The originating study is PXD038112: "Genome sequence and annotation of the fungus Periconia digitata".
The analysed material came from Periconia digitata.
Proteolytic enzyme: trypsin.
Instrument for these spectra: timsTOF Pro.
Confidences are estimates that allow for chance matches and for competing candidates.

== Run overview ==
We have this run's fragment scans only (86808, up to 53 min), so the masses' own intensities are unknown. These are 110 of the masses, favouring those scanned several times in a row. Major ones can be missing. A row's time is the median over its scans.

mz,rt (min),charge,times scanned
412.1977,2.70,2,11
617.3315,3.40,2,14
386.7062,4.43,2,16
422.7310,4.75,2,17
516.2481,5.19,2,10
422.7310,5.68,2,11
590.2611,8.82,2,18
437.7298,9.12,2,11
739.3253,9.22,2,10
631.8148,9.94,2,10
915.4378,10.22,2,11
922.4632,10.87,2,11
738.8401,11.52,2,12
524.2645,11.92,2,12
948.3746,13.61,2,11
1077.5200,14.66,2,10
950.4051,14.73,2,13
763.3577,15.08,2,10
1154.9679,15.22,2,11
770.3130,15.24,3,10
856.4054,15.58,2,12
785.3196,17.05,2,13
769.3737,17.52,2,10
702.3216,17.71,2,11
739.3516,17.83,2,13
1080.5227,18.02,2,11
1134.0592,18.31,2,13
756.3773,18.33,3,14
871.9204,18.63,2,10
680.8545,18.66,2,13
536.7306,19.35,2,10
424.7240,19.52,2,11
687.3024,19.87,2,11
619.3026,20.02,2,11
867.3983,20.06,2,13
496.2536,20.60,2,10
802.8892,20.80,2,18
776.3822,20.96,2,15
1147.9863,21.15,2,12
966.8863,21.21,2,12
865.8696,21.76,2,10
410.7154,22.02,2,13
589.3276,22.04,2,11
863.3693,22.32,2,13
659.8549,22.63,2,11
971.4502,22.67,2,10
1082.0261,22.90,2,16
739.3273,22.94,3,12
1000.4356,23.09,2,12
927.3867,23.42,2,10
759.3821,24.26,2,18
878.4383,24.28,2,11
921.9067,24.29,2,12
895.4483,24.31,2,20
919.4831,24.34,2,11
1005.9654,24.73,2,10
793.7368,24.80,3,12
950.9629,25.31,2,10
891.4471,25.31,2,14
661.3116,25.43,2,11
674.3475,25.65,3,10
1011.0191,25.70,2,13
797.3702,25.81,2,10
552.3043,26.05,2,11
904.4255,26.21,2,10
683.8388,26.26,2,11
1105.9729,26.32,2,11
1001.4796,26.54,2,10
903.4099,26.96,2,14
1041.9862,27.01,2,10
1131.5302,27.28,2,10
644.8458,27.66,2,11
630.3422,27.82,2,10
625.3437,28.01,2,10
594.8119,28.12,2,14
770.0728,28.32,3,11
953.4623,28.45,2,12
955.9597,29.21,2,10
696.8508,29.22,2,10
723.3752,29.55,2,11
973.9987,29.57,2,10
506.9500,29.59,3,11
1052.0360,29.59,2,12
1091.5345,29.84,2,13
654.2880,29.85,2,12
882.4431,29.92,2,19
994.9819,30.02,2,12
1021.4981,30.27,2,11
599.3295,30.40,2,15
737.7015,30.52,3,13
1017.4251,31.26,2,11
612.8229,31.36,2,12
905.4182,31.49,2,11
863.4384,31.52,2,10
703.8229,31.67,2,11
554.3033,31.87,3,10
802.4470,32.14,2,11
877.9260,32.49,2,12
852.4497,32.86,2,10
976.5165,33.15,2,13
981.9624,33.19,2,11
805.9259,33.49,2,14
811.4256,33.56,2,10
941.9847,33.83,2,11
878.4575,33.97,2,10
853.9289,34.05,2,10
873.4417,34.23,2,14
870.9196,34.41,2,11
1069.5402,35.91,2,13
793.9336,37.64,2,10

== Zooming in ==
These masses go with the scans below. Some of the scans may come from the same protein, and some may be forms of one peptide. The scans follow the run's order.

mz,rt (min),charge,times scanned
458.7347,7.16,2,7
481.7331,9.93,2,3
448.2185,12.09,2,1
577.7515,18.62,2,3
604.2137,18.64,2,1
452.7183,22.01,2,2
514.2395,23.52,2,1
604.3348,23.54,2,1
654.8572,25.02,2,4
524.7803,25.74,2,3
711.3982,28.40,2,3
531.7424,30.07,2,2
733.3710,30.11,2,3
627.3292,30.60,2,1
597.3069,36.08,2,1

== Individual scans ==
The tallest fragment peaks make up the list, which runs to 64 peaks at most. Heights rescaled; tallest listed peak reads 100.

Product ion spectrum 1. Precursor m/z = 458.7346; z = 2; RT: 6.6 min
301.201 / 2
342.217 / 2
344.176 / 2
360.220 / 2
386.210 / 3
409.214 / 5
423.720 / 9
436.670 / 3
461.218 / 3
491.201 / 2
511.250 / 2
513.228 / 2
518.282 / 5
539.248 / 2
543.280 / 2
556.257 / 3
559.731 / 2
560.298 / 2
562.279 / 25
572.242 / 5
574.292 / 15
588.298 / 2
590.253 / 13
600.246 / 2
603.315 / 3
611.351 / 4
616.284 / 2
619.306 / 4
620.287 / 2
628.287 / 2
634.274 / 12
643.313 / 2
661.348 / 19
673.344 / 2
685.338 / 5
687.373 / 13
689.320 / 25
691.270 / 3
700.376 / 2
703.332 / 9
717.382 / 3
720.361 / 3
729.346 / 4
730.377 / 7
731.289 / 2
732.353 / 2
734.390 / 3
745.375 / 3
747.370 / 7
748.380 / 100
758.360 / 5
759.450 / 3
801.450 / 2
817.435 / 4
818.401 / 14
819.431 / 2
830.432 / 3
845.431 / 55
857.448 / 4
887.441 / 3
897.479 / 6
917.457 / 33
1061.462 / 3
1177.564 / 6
Peptide matches:
  APSVSDAAAK - 0.99
Source protein: Mitochondrial carrier protein (PDIGIT_LOCUS6697, A0A9W4XIX9)
Fragment annotation: 360.220 (y4), 539.248 (b6-H2O), 562.279 (y6), 628.287 (b7), 661.348 (y7), 730.377 (y8-H2O), 748.380 (y8), 845.431 (y9)

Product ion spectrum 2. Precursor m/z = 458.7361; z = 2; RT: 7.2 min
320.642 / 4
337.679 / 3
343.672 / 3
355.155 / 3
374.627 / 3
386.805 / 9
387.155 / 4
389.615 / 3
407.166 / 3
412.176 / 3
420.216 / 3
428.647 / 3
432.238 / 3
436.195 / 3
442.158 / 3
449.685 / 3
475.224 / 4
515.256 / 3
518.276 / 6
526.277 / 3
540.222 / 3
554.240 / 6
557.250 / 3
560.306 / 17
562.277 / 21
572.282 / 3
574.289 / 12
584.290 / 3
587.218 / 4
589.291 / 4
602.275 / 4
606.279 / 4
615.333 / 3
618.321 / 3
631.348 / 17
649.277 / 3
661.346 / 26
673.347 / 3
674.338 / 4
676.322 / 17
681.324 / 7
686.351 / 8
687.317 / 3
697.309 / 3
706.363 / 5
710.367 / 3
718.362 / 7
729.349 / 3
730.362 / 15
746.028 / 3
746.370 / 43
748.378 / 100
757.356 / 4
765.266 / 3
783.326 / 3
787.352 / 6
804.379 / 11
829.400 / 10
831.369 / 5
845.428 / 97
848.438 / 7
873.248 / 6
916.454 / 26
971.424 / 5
Same precursor as scan 1. The peaks in common include that scan's y6, y7, y8 and y9.
Peptide matches:
  APSVSDAAAK - 0.99
Source protein: Mitochondrial carrier protein (PDIGIT_LOCUS6697, A0A9W4XIX9)
Fragment annotation: 557.250 (b6), 562.277 (y6), 661.346 (y7), 730.362 (y8-H2O), 748.378 (y8), 845.428 (y9)

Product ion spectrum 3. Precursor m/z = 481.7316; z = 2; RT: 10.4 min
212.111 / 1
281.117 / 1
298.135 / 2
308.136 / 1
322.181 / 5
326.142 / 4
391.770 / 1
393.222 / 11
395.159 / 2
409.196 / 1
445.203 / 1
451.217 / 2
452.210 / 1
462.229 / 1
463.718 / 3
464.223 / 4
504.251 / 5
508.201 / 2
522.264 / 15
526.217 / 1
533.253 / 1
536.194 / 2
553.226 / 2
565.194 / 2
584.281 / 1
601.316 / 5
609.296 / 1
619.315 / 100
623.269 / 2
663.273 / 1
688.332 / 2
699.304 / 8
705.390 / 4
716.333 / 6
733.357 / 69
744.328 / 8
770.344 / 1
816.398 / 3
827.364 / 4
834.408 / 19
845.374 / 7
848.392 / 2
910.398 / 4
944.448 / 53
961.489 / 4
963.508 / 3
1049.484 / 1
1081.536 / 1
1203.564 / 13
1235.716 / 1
Peptide matches:
  QTNPEAFR - 0.99
Source protein: Mitochondrial carrier protein (PDIGIT_LOCUS6697, A0A9W4XIX9)
Fragment annotation: 298.135 (internal-PEA), 326.142 (b3-H2O), 393.222 (y3), 409.196 (y7-NH3(2+)), 445.203 (internal-PEAF), 504.251 (y4-H2O), 522.264 (y4), 553.226 (b5-NH3), 619.315 (y5), 623.269 (b6-H2O), 716.333 (y6-NH3), 733.357 (y6), 770.344 (b7-H2O), 816.398 (y7-H2O), 834.408 (y7)

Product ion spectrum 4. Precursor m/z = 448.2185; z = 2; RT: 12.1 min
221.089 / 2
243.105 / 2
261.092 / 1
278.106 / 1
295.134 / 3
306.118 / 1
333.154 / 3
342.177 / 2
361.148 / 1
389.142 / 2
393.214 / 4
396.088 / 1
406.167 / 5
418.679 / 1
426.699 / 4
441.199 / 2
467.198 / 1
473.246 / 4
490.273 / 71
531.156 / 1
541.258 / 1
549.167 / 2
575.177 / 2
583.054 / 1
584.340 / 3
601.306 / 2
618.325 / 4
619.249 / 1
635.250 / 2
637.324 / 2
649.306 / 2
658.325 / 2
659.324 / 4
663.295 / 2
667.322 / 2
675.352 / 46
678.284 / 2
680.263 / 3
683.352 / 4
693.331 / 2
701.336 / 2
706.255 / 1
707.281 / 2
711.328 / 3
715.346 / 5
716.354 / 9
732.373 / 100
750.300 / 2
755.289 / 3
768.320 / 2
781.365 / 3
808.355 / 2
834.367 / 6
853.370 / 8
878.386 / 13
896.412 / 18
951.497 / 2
Peptide matches:
  YGGQPFAR - 0.99
Source protein: Mitochondrial carrier protein (PDIGIT_LOCUS6697, A0A9W4XIX9)
Fragment annotation: 221.089 (b2), 243.105 (internal-GGQ), 278.106 (b3), 389.142 (b4-NH3), 393.214 (y3), 406.167 (b4), 473.246 (y4-NH3), 490.273 (y4), 601.306 (y5-NH3), 618.325 (y5), 658.325 (y6-NH3), 675.352 (y6), 715.346 (y7-NH3), 732.373 (y7)

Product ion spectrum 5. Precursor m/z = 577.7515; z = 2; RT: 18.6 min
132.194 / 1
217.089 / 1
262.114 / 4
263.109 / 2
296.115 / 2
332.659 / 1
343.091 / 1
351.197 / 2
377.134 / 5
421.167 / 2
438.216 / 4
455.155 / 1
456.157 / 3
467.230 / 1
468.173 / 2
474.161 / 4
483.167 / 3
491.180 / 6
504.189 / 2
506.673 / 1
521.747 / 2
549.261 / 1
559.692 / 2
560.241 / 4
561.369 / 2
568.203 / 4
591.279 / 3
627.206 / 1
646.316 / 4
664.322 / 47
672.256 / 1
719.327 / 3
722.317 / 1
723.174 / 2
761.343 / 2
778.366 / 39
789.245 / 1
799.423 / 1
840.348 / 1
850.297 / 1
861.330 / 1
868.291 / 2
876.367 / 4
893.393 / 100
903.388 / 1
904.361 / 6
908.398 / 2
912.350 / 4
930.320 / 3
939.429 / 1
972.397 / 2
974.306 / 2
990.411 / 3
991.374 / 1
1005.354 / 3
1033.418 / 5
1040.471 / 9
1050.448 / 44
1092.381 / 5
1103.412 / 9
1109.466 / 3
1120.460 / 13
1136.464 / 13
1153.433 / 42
Peptide matches:
  NFDNPESGFK - 0.99
Source protein: Mitochondrial carrier protein (PDIGIT_LOCUS6697, A0A9W4XIX9)
Fragment annotation: 262.114 (b2), 332.659 (y6(2+)), 351.197 (y3), 421.167 (internal-ESGF), 474.161 (b4-NH3), 491.180 (b4), 549.261 (y5-H2O), 646.316 (y6-H2O), 664.322 (y6), 761.343 (y7-NH3), 778.366 (y7), 861.330 (b8), 876.367 (y8-NH3), 893.393 (y8), 990.411 (b9-H2O), 991.374 (b9-NH3), 1040.471 (y9)

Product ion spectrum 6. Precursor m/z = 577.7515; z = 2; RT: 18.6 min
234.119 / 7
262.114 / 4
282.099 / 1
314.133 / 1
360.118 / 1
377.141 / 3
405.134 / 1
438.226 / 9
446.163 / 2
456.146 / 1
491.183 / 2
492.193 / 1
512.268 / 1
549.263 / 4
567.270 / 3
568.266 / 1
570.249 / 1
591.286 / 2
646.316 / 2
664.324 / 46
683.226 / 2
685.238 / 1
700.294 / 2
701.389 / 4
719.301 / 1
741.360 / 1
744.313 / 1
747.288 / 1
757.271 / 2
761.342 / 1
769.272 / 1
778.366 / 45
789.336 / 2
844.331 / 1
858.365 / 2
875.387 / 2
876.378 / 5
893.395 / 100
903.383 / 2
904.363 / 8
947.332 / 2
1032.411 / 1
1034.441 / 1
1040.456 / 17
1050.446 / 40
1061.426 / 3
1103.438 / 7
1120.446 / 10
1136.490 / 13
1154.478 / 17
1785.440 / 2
Same precursor as scan 5 and at about the same time. Recurring here: scan 5's b2, b4, y6, y7, y8 and y9.
Peptide matches:
  NFDNPESGFK - 0.99
Source protein: Mitochondrial carrier protein (PDIGIT_LOCUS6697, A0A9W4XIX9)
Fragment annotation: 234.119 (a2), 262.114 (b2), 314.133 (internal-PES), 360.118 (b3-NH3), 377.141 (b3), 438.226 (y4), 491.183 (b4), 549.263 (y5-H2O), 567.270 (y5), 646.316 (y6-H2O), 664.324 (y6), 761.342 (y7-NH3), 778.366 (y7), 875.387 (y8-H2O), 876.378 (y8-NH3), 893.395 (y8), 1040.456 (y9)

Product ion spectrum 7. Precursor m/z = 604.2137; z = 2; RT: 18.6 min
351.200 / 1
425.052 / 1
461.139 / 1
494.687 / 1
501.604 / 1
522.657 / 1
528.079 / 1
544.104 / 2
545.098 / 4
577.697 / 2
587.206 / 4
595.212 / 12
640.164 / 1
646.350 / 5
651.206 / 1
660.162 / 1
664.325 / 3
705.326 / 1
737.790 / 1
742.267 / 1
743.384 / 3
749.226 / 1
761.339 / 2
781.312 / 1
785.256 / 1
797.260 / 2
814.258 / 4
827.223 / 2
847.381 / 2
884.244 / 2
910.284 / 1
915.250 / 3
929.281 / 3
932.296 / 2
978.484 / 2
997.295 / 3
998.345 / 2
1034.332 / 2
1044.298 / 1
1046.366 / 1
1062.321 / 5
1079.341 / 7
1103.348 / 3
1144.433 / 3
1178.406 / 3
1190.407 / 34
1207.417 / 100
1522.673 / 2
Peptide matches:
  NFDNPESGFK plus an iron(III) ion in place of three protons (+52.911 Da), site not determined - 0.25
  something unlisted - 0.75
Source protein: Mitochondrial carrier protein (PDIGIT_LOCUS6697, A0A9W4XIX9), if the peptide is right
Fragment annotation: 351.200 (y3), 544.104 (b4), 595.212 (prec-H2O(2+)), 664.325 (y6), 761.339 (y7-NH3), 929.281 (y8-NH3), 1044.298 (b9-NH3), 1207.417 (prec)

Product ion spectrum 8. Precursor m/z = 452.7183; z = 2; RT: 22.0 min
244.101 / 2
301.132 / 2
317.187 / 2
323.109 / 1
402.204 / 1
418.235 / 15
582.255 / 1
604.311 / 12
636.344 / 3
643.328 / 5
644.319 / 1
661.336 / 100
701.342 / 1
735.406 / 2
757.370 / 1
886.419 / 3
Peptide matches:
  GWGWTAAR - 0.99
Source protein: Mitochondrial carrier protein (PDIGIT_LOCUS6697, A0A9W4XIX9)
Fragment annotation: 244.101 (b2), 301.132 (b3), 317.187 (y3), 418.235 (y4), 604.311 (y5), 643.328 (y6-H2O), 644.319 (y6-NH3), 661.336 (y6)

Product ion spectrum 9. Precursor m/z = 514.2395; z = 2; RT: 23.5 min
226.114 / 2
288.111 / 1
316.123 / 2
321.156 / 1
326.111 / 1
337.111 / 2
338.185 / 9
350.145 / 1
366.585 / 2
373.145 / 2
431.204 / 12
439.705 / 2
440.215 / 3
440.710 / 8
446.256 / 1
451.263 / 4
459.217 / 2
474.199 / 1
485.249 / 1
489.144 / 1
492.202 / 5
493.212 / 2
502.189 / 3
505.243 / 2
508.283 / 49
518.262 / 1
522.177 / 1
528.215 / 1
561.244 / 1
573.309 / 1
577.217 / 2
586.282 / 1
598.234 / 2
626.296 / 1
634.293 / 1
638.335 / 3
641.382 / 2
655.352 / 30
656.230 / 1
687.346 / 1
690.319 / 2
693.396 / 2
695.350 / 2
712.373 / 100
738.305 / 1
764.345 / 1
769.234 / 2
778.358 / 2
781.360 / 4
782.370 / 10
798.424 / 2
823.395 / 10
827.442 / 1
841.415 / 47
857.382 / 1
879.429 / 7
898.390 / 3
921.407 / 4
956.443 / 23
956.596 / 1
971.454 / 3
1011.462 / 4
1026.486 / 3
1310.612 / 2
Peptide matches:
  ADEGFGLYR - 0.99
Source protein: Mitochondrial carrier protein (PDIGIT_LOCUS6697, A0A9W4XIX9)
Fragment annotation: 321.156 (y2-NH3), 338.185 (y2), 451.263 (y3), 502.189 (b5-H2O), 505.243 (prec-H2O(2+)), 508.283 (y4), 577.217 (b6), 655.352 (y5), 695.350 (y6-NH3), 712.373 (y6), 823.395 (y7-H2O), 841.415 (y7), 956.443 (y8)

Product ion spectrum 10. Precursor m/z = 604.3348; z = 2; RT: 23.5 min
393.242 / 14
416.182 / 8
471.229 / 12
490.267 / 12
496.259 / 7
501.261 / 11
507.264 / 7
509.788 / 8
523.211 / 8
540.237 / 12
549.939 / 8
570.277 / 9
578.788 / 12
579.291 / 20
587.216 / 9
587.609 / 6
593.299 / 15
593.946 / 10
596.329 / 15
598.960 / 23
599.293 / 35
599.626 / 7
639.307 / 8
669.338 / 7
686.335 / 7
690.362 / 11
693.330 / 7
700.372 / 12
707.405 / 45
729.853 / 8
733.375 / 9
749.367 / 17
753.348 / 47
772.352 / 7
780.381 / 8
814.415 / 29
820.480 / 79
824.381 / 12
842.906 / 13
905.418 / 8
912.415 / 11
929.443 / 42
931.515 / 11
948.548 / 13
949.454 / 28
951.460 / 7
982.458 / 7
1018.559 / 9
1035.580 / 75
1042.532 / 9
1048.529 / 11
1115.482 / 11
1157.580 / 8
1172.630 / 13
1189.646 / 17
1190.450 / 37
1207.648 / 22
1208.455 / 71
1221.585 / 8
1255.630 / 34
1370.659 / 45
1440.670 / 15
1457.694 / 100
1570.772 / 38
Peptide matches:
  TASQLNTVVFK - 0.99
Source protein: Mitochondrial carrier protein (PDIGIT_LOCUS6697, A0A9W4XIX9)
Fragment annotation: 393.242 (y3), 501.261 (b5), 509.788 (y9-NH3(2+)), 707.405 (y6), 820.480 (y7), 931.515 (y8-NH3), 948.548 (y8), 1018.559 (y9-NH3), 1035.580 (y9)

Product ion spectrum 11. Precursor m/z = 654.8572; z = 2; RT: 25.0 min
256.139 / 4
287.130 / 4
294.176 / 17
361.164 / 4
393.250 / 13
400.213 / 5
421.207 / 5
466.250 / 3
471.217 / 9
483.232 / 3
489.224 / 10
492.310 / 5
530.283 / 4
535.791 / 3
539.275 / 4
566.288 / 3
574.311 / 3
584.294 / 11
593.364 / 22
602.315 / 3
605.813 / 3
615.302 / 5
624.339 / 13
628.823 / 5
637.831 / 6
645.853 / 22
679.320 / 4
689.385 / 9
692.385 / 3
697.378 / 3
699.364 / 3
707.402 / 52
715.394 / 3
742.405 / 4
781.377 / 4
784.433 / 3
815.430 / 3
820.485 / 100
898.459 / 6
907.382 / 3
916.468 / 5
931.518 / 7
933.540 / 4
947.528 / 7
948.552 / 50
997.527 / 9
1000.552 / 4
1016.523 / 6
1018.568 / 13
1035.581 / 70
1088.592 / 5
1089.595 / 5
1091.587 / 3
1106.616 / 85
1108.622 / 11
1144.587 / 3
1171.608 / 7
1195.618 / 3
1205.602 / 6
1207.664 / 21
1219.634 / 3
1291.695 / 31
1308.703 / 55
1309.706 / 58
Relative to scan 10, the neutral mass is about 101.04 Da heavier. Shared peaks include scan 10's y3, y6, y7, y8 and y9. Moved by the same mass: scan 10's b5 to 602.315 (b6 here).
Peptide matches:
  TTASQLNTVVFK - 0.99
Source protein: Mitochondrial carrier protein (PDIGIT_LOCUS6697, A0A9W4XIX9)
Fragment annotation: 294.176 (y2), 393.250 (y3), 471.217 (b5-H2O), 489.224 (b5), 492.310 (y4), 584.294 (b6-H2O), 593.364 (y5), 602.315 (b6), 645.853 (prec-H2O(2+)), 689.385 (y6-H2O), 707.402 (y6), 820.485 (y7), 898.459 (b9-H2O), 916.468 (b9), 931.518 (y8-NH3), 948.552 (y8), 997.527 (b10-H2O), 1018.568 (y9-NH3), 1035.581 (y9), 1088.592 (y10-H2O), 1089.595 (y10-NH3), 1106.616 (y10), 1144.587 (b11-H2O), 1207.664 (y11), 1308.703 (prec), 1309.706 (prec iso1)

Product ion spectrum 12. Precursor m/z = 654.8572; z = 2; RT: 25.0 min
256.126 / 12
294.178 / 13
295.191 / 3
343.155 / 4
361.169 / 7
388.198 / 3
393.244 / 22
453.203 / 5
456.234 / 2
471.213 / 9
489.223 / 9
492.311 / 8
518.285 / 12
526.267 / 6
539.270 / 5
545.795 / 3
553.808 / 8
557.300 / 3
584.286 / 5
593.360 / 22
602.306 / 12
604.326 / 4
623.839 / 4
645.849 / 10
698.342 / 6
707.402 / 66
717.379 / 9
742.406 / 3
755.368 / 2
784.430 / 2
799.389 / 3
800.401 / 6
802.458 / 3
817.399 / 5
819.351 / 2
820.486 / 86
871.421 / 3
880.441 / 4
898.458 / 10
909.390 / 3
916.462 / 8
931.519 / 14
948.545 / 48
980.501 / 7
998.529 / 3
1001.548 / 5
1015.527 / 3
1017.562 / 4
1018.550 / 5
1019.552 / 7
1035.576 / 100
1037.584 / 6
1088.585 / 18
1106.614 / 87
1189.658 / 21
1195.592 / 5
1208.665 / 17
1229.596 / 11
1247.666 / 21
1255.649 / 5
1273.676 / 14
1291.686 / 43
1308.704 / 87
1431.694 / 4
The same precursor as scan 11 and at about the same time. The peaks in common include that scan's y3, y4, y5, y6, y7, y8, y9 and y10.
Peptide matches:
  TTASQLNTVVFK - 0.99
Source protein: Mitochondrial carrier protein (PDIGIT_LOCUS6697, A0A9W4XIX9)
Fragment annotation: 256.126 (b3-H2O), 294.178 (y2), 343.155 (b4-H2O), 361.169 (b4), 393.244 (y3), 471.213 (b5-H2O), 489.223 (b5), 492.311 (y4), 518.285 (y9(2+)), 553.808 (y10(2+)), 584.286 (b6-H2O), 593.360 (y5), 602.306 (b6), 604.326 (y11(2+)), 645.849 (prec-H2O(2+)), 698.342 (b7-H2O), 707.402 (y6), 799.389 (b8-H2O), 802.458 (y7-H2O), 817.399 (b8), 820.486 (y7), 898.458 (b9-H2O), 916.462 (b9), 931.519 (y8-NH3), 948.545 (y8), 1015.527 (b10), 1017.562 (y9-H2O), 1018.550 (y9-NH3), 1035.576 (y9), 1088.585 (y10-H2O), 1106.614 (y10), 1189.658 (y11-H2O), 1308.704 (prec)

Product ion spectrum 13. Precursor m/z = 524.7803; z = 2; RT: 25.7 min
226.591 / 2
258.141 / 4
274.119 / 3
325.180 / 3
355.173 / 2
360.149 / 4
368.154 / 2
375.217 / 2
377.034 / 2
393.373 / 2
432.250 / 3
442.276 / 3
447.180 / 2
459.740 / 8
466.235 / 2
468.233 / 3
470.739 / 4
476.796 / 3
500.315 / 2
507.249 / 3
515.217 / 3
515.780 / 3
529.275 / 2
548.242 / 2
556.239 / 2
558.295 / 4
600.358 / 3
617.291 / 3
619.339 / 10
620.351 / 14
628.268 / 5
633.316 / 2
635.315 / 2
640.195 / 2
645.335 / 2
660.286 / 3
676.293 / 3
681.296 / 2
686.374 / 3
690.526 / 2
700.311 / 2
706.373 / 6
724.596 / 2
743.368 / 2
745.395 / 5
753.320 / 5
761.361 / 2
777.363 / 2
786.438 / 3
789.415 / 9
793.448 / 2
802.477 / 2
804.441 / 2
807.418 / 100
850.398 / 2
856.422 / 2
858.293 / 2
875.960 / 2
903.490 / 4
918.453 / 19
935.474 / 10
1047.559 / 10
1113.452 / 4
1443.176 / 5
Peptide matches:
  IQTSPFDLK - 0.99
Source protein: Transmembrane 9 superfamily member (PDIGIT_LOCUS8122, A0A9W4XRN6)
Fragment annotation: 325.180 (b3-H2O), 360.149 (internal-PFD), 375.217 (y3), 447.180 (internal-SPFD), 515.780 (prec-H2O(2+)), 619.339 (y5), 706.373 (y6), 807.418 (y7), 918.453 (y8-NH3), 935.474 (y8)

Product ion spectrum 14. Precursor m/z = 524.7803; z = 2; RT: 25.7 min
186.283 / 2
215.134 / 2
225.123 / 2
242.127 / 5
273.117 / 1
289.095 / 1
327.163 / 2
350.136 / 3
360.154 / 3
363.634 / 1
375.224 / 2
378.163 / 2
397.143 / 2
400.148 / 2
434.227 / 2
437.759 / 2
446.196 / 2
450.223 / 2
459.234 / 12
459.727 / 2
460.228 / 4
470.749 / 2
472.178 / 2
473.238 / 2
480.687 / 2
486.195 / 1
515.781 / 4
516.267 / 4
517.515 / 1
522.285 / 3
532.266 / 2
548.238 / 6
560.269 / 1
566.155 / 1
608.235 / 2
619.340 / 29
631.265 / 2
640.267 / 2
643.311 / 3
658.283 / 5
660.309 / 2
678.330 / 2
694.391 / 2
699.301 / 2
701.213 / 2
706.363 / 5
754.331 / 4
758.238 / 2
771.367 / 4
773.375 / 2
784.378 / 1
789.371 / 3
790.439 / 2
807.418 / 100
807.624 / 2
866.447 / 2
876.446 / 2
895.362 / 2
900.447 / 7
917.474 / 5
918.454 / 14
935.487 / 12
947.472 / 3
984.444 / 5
Same precursor as scan 13 and at about the same time. The peaks in common include that scan's y3, y5, y6, y7 and y8.
Peptide matches:
  IQTSPFDLK - 0.99
Source protein: Transmembrane 9 superfamily member (PDIGIT_LOCUS8122, A0A9W4XRN6)
Fragment annotation: 225.123 (b2-NH3), 360.154 (internal-PFD), 375.224 (y3), 459.234 (y8-H2O(2+)), 459.727 (y8-NH3(2+)), 473.238 (internal-PFDL), 515.781 (prec-H2O(2+)), 516.267 (prec-NH3(2+)), 522.285 (y4), 619.340 (y5), 706.363 (y6), 771.367 (b7-H2O), 789.371 (b7), 807.418 (y7), 917.474 (y8-H2O), 918.454 (y8-NH3), 935.487 (y8)

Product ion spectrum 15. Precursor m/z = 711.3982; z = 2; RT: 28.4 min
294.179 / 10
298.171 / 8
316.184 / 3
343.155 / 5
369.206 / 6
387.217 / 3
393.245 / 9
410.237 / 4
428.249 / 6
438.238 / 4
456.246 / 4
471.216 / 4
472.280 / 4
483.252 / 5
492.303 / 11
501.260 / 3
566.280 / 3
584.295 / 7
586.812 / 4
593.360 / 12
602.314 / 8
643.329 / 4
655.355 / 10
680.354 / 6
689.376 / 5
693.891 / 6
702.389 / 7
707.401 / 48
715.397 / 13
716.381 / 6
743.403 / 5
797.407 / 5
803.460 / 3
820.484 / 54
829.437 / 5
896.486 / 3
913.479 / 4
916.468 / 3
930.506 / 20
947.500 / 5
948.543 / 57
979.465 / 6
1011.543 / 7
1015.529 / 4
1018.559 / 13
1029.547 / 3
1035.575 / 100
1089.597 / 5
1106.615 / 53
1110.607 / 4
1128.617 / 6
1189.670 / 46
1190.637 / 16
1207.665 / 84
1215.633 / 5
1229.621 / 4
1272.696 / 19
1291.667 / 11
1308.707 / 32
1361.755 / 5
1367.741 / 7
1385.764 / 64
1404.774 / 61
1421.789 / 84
Relative to scan 11, this peptide measures about 113.08 Da heavier. Shared peaks include scan 11's y3, y5, y6, y7, y8, y9, y10 and y11. Moved by the same mass: scan 11's b5 to 602.314 (b6 here), b6 to 715.397 (b7 here), b9 to 1029.547 (b10 here).
Peptide matches:
  ITTASQLNTVVFK - 0.99
Source protein: Mitochondrial carrier protein (PDIGIT_LOCUS6697, A0A9W4XIX9)
Fragment annotation: 294.179 (y2), 298.171 (b3-H2O), 316.184 (b3), 369.206 (b4-H2O), 387.217 (b4), 393.245 (y3), 428.249 (internal-LNTV), 456.246 (b5-H2O), 584.295 (b6-H2O), 593.360 (y5), 602.314 (b6), 702.389 (prec-H2O(2+)), 707.401 (y6), 715.397 (b7), 803.460 (y7-NH3), 820.484 (y7), 829.437 (b8), 948.543 (y8), 1011.543 (b10-H2O), 1018.559 (y9-NH3), 1029.547 (b10), 1035.575 (y9), 1089.597 (y10-NH3), 1106.615 (y10), 1110.607 (b11-H2O), 1128.617 (b11), 1190.637 (y11-NH3), 1207.665 (y11), 1291.667 (y12-NH3), 1308.707 (y12), 1421.789 (prec)

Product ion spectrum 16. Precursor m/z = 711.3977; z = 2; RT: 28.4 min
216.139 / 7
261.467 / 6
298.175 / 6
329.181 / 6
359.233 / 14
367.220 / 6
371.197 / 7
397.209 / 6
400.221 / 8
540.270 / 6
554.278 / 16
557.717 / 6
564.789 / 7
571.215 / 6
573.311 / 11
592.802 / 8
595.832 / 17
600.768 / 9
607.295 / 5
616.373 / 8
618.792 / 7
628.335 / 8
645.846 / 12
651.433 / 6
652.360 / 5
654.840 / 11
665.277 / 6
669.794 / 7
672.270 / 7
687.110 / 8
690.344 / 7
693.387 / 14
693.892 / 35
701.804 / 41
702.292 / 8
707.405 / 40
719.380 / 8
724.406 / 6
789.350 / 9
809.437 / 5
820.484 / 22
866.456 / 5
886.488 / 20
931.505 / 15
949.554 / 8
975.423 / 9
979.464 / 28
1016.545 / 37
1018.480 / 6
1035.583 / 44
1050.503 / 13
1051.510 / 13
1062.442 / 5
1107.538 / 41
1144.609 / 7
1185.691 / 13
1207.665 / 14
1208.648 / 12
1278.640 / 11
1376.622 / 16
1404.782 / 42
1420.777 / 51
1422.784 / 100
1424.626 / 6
The same precursor as scan 15 and at about the same time. Recurring here: that scan's y6, y7, y9 and y11.
Peptide matches:
  ITTASQLNTVVFK - 0.90
Source protein: Mitochondrial carrier protein (PDIGIT_LOCUS6697, A0A9W4XIX9)
Fragment annotation: 298.175 (b3-H2O), 595.832 (y11-NH3(2+)), 645.846 (y12-H2O(2+)), 707.405 (y6), 820.484 (y7), 1035.583 (y9), 1207.665 (y11)

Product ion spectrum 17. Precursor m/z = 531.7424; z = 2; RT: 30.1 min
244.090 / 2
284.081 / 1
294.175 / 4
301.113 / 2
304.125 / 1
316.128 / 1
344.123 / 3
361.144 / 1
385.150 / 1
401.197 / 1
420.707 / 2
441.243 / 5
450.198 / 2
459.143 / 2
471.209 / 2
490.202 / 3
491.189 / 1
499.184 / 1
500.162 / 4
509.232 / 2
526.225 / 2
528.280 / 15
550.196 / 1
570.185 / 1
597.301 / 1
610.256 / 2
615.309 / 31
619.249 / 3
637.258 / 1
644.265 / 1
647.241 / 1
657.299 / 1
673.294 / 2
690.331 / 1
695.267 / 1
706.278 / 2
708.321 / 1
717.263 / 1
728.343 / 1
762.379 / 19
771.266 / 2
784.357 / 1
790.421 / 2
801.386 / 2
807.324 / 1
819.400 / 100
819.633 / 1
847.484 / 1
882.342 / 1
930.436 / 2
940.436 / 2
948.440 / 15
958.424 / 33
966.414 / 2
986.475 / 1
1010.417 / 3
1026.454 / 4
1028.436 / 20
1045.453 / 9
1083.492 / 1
Peptide matches:
  NEGFSSFFK - 0.99
Source protein: Mitochondrial carrier protein (PDIGIT_LOCUS6697, A0A9W4XIX9)
Fragment annotation: 244.090 (b2), 301.113 (b3), 401.197 (y7-H2O(2+)), 441.243 (y3), 528.280 (y4), 597.301 (y5-H2O), 615.309 (y5), 762.379 (y6), 801.386 (y7-H2O), 819.400 (y7), 930.436 (y8-H2O), 948.440 (y8)

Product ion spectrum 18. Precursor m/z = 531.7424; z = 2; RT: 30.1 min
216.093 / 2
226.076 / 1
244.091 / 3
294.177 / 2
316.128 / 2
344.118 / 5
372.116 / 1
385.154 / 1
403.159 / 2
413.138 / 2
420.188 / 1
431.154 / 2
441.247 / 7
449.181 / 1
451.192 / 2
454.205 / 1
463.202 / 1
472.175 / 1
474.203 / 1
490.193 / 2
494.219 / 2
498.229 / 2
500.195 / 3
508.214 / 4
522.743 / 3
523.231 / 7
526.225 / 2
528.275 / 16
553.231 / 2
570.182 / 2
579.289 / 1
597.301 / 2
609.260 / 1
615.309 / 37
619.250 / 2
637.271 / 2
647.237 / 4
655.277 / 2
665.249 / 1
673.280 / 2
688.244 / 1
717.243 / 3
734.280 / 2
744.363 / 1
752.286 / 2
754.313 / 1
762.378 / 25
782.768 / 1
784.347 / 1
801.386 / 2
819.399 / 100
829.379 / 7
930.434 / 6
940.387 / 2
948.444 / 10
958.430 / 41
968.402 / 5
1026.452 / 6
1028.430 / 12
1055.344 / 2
The same precursor as scan 17 and at about the same time. Recurring here: that scan's b2, y3, y4, y5, y6, y7 and y8.
Peptide matches:
  NEGFSSFFK - 0.99
Source protein: Mitochondrial carrier protein (PDIGIT_LOCUS6697, A0A9W4XIX9)
Fragment annotation: 244.091 (b2), 294.177 (y2), 431.154 (b4-NH3), 441.247 (y3), 522.743 (prec-H2O(2+)), 523.231 (prec-NH3(2+)), 528.275 (y4), 597.301 (y5-H2O), 615.309 (y5), 744.363 (y6-H2O), 752.286 (b7-NH3), 762.378 (y6), 801.386 (y7-H2O), 819.399 (y7), 930.434 (y8-H2O), 948.444 (y8)

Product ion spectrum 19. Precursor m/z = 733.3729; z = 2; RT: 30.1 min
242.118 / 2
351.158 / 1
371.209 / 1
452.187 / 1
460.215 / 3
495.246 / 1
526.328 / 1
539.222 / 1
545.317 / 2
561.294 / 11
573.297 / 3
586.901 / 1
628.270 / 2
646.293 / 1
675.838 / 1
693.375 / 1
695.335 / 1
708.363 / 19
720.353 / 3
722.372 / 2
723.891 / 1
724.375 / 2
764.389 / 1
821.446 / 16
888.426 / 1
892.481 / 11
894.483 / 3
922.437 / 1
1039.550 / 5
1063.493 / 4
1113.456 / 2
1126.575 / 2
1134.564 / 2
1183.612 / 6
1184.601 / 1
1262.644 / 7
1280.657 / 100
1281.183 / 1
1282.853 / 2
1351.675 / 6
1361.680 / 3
Peptide matches:
  NAPGSFALFGGSAAAK - 0.99
Source protein: Mitochondrial carrier protein (PDIGIT_LOCUS6697, A0A9W4XIX9)
Fragment annotation: 460.215 (internal-PGSFA), 561.294 (y7), 573.297 (internal-PGSFAL), 628.270 (b7-NH3), 708.363 (y8), 821.446 (y9), 888.426 (b9-NH3), 892.481 (y10), 1039.550 (y11), 1126.575 (y12), 1183.612 (y13), 1262.644 (y14-H2O), 1280.657 (y14), 1351.675 (y15)

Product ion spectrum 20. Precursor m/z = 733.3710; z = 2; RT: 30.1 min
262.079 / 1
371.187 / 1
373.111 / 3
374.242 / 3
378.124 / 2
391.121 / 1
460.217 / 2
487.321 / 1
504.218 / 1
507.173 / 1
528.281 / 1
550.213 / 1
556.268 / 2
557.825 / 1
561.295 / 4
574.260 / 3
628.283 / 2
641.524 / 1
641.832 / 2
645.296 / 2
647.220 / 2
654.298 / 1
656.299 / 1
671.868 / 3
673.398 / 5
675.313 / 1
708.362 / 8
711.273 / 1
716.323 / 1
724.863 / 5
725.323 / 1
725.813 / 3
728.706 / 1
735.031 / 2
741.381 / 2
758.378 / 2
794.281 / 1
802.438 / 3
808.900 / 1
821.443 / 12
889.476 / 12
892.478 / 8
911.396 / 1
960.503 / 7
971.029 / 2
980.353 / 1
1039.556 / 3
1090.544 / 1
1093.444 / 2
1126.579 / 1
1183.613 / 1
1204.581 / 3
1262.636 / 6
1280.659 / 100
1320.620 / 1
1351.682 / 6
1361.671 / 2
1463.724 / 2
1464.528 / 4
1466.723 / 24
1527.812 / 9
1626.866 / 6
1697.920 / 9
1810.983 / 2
Same precursor as scan 19 and at about the same time. The peaks in common include that scan's y8, y9, y10, y11, y12, y13, y14 and y15.
Peptide matches:
  NAPGSFALFGGSAAAK - 0.99
Source protein: Mitochondrial carrier protein (PDIGIT_LOCUS6697, A0A9W4XIX9)
Fragment annotation: 460.217 (internal-PGSFA), 561.295 (y7), 574.260 (b6), 645.296 (b7), 708.362 (y8), 724.863 (prec-NH3(2+)), 758.378 (b8), 821.443 (y9), 892.478 (y10), 1039.556 (y11), 1126.579 (y12), 1183.613 (y13), 1262.636 (y14-H2O), 1280.659 (y14), 1351.682 (y15)

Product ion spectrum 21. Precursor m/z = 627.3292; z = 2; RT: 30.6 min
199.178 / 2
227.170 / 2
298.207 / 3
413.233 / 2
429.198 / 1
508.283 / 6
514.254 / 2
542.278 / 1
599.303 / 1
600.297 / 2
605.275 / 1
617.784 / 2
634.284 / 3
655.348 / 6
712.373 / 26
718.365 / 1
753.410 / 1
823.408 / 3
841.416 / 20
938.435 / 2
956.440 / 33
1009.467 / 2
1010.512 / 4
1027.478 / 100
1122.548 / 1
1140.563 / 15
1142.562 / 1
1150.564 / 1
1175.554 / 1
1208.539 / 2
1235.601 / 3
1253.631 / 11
Compared with scan 9, the neutral mass is about 226.18 Da heavier. Shared peaks include that scan's y4, y5, y6, y7 and y8.
Peptide matches:
  IIADEGFGLYR - 0.99
Source protein: Mitochondrial carrier protein (PDIGIT_LOCUS6697, A0A9W4XIX9)
Fragment annotation: 199.178 (a2), 227.170 (b2), 298.207 (b3), 413.233 (b4), 429.198 (internal-IADE), 508.283 (y4), 542.278 (b5), 599.303 (b6), 655.348 (y5), 712.373 (y6), 823.408 (y7-H2O), 841.416 (y7), 938.435 (y8-H2O), 956.440 (y8), 1009.467 (y9-H2O), 1027.478 (y9), 1122.548 (y10-H2O), 1140.563 (y10)

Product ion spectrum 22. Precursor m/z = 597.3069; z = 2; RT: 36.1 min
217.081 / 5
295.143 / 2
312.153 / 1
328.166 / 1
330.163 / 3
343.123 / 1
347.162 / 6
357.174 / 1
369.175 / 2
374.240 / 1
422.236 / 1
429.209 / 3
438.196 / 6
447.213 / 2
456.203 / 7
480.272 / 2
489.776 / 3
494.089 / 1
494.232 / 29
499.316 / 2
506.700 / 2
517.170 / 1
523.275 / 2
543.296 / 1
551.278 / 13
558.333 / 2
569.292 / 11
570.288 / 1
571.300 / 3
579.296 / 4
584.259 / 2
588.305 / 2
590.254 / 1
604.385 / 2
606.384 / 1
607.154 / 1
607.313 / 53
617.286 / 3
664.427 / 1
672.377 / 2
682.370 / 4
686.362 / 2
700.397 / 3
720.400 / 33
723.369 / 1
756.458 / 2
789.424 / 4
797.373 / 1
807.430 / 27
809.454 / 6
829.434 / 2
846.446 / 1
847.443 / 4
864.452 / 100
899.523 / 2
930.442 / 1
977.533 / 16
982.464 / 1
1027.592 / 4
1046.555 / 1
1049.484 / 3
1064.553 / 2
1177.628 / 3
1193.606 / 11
Peptide matches:
  ESLGSILFGDR - 0.99
Source protein: Transmembrane 9 superfamily member (PDIGIT_LOCUS8122, A0A9W4XRN6)
Fragment annotation: 217.081 (b2), 312.153 (b3-H2O), 330.163 (b3), 347.162 (y3), 369.175 (b4-H2O), 374.240 (internal-ILF), 456.203 (b5-H2O), 480.272 (y9-H2O(2+)), 494.232 (y4), 569.292 (b6-H2O), 588.305 (prec-H2O(2+)), 607.313 (y5), 682.370 (b7-H2O), 720.400 (y6), 789.424 (y7-H2O), 807.430 (y7), 829.434 (b8-H2O), 846.446 (y8-H2O), 847.443 (b8), 864.452 (y8), 977.533 (y9), 1046.555 (y10-H2O), 1064.553 (y10), 1193.606 (prec)

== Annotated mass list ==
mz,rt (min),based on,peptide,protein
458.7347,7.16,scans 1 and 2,APSVSDAAAK,Mitochondrial carrier protein (A0A9W4XIX9)
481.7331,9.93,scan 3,QTNPEAFR,Mitochondrial carrier protein (A0A9W4XIX9)
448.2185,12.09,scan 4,YGGQPFAR,Mitochondrial carrier protein (A0A9W4XIX9)
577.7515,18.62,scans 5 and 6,NFDNPESGFK,Mitochondrial carrier protein (A0A9W4XIX9)
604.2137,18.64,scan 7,"NFDNPESGFK plus an iron(III) ion in place of three protons (+52.911 Da), site not determined (only a guess)","Mitochondrial carrier protein (A0A9W4XIX9), if the peptide is right"
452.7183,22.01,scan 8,GWGWTAAR,Mitochondrial carrier protein (A0A9W4XIX9)
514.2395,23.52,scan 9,ADEGFGLYR,Mitochondrial carrier protein (A0A9W4XIX9)
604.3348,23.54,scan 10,TASQLNTVVFK,Mitochondrial carrier protein (A0A9W4XIX9)
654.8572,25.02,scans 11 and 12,TTASQLNTVVFK,Mitochondrial carrier protein (A0A9W4XIX9)
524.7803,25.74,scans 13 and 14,IQTSPFDLK,Transmembrane 9 superfamily member (A0A9W4XRN6)
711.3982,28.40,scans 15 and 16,ITTASQLNTVVFK,Mitochondrial carrier protein (A0A9W4XIX9)
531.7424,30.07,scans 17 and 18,NEGFSSFFK,Mitochondrial carrier protein (A0A9W4XIX9)
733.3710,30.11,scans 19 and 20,NAPGSFALFGGSAAAK,Mitochondrial carrier protein (A0A9W4XIX9)
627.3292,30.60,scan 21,IIADEGFGLYR,Mitochondrial carrier protein (A0A9W4XIX9)
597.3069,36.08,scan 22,ESLGSILFGDR,Transmembrane 9 superfamily member (A0A9W4XRN6)

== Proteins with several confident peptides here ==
- Scans 1, 2, 3, 4, 5, 6, 8, 9, 10, 11, 12, 15, 16, 17, 18, 19, 20 and 21: 12 peptides of Mitochondrial carrier protein (PDIGIT_LOCUS6697, A0A9W4XIX9). These scans cover residues 2-11, 65-77, 110-117, 167-174, 181-215, 261-270 and 278-286 of its 317 residues. Scan 7 may belong here too.
- Scans 13, 14 and 22: 2 peptides of Transmembrane 9 superfamily member (PDIGIT_LOCUS8122, A0A9W4XRN6). These scans cover residues 86-105 of its 641 residues.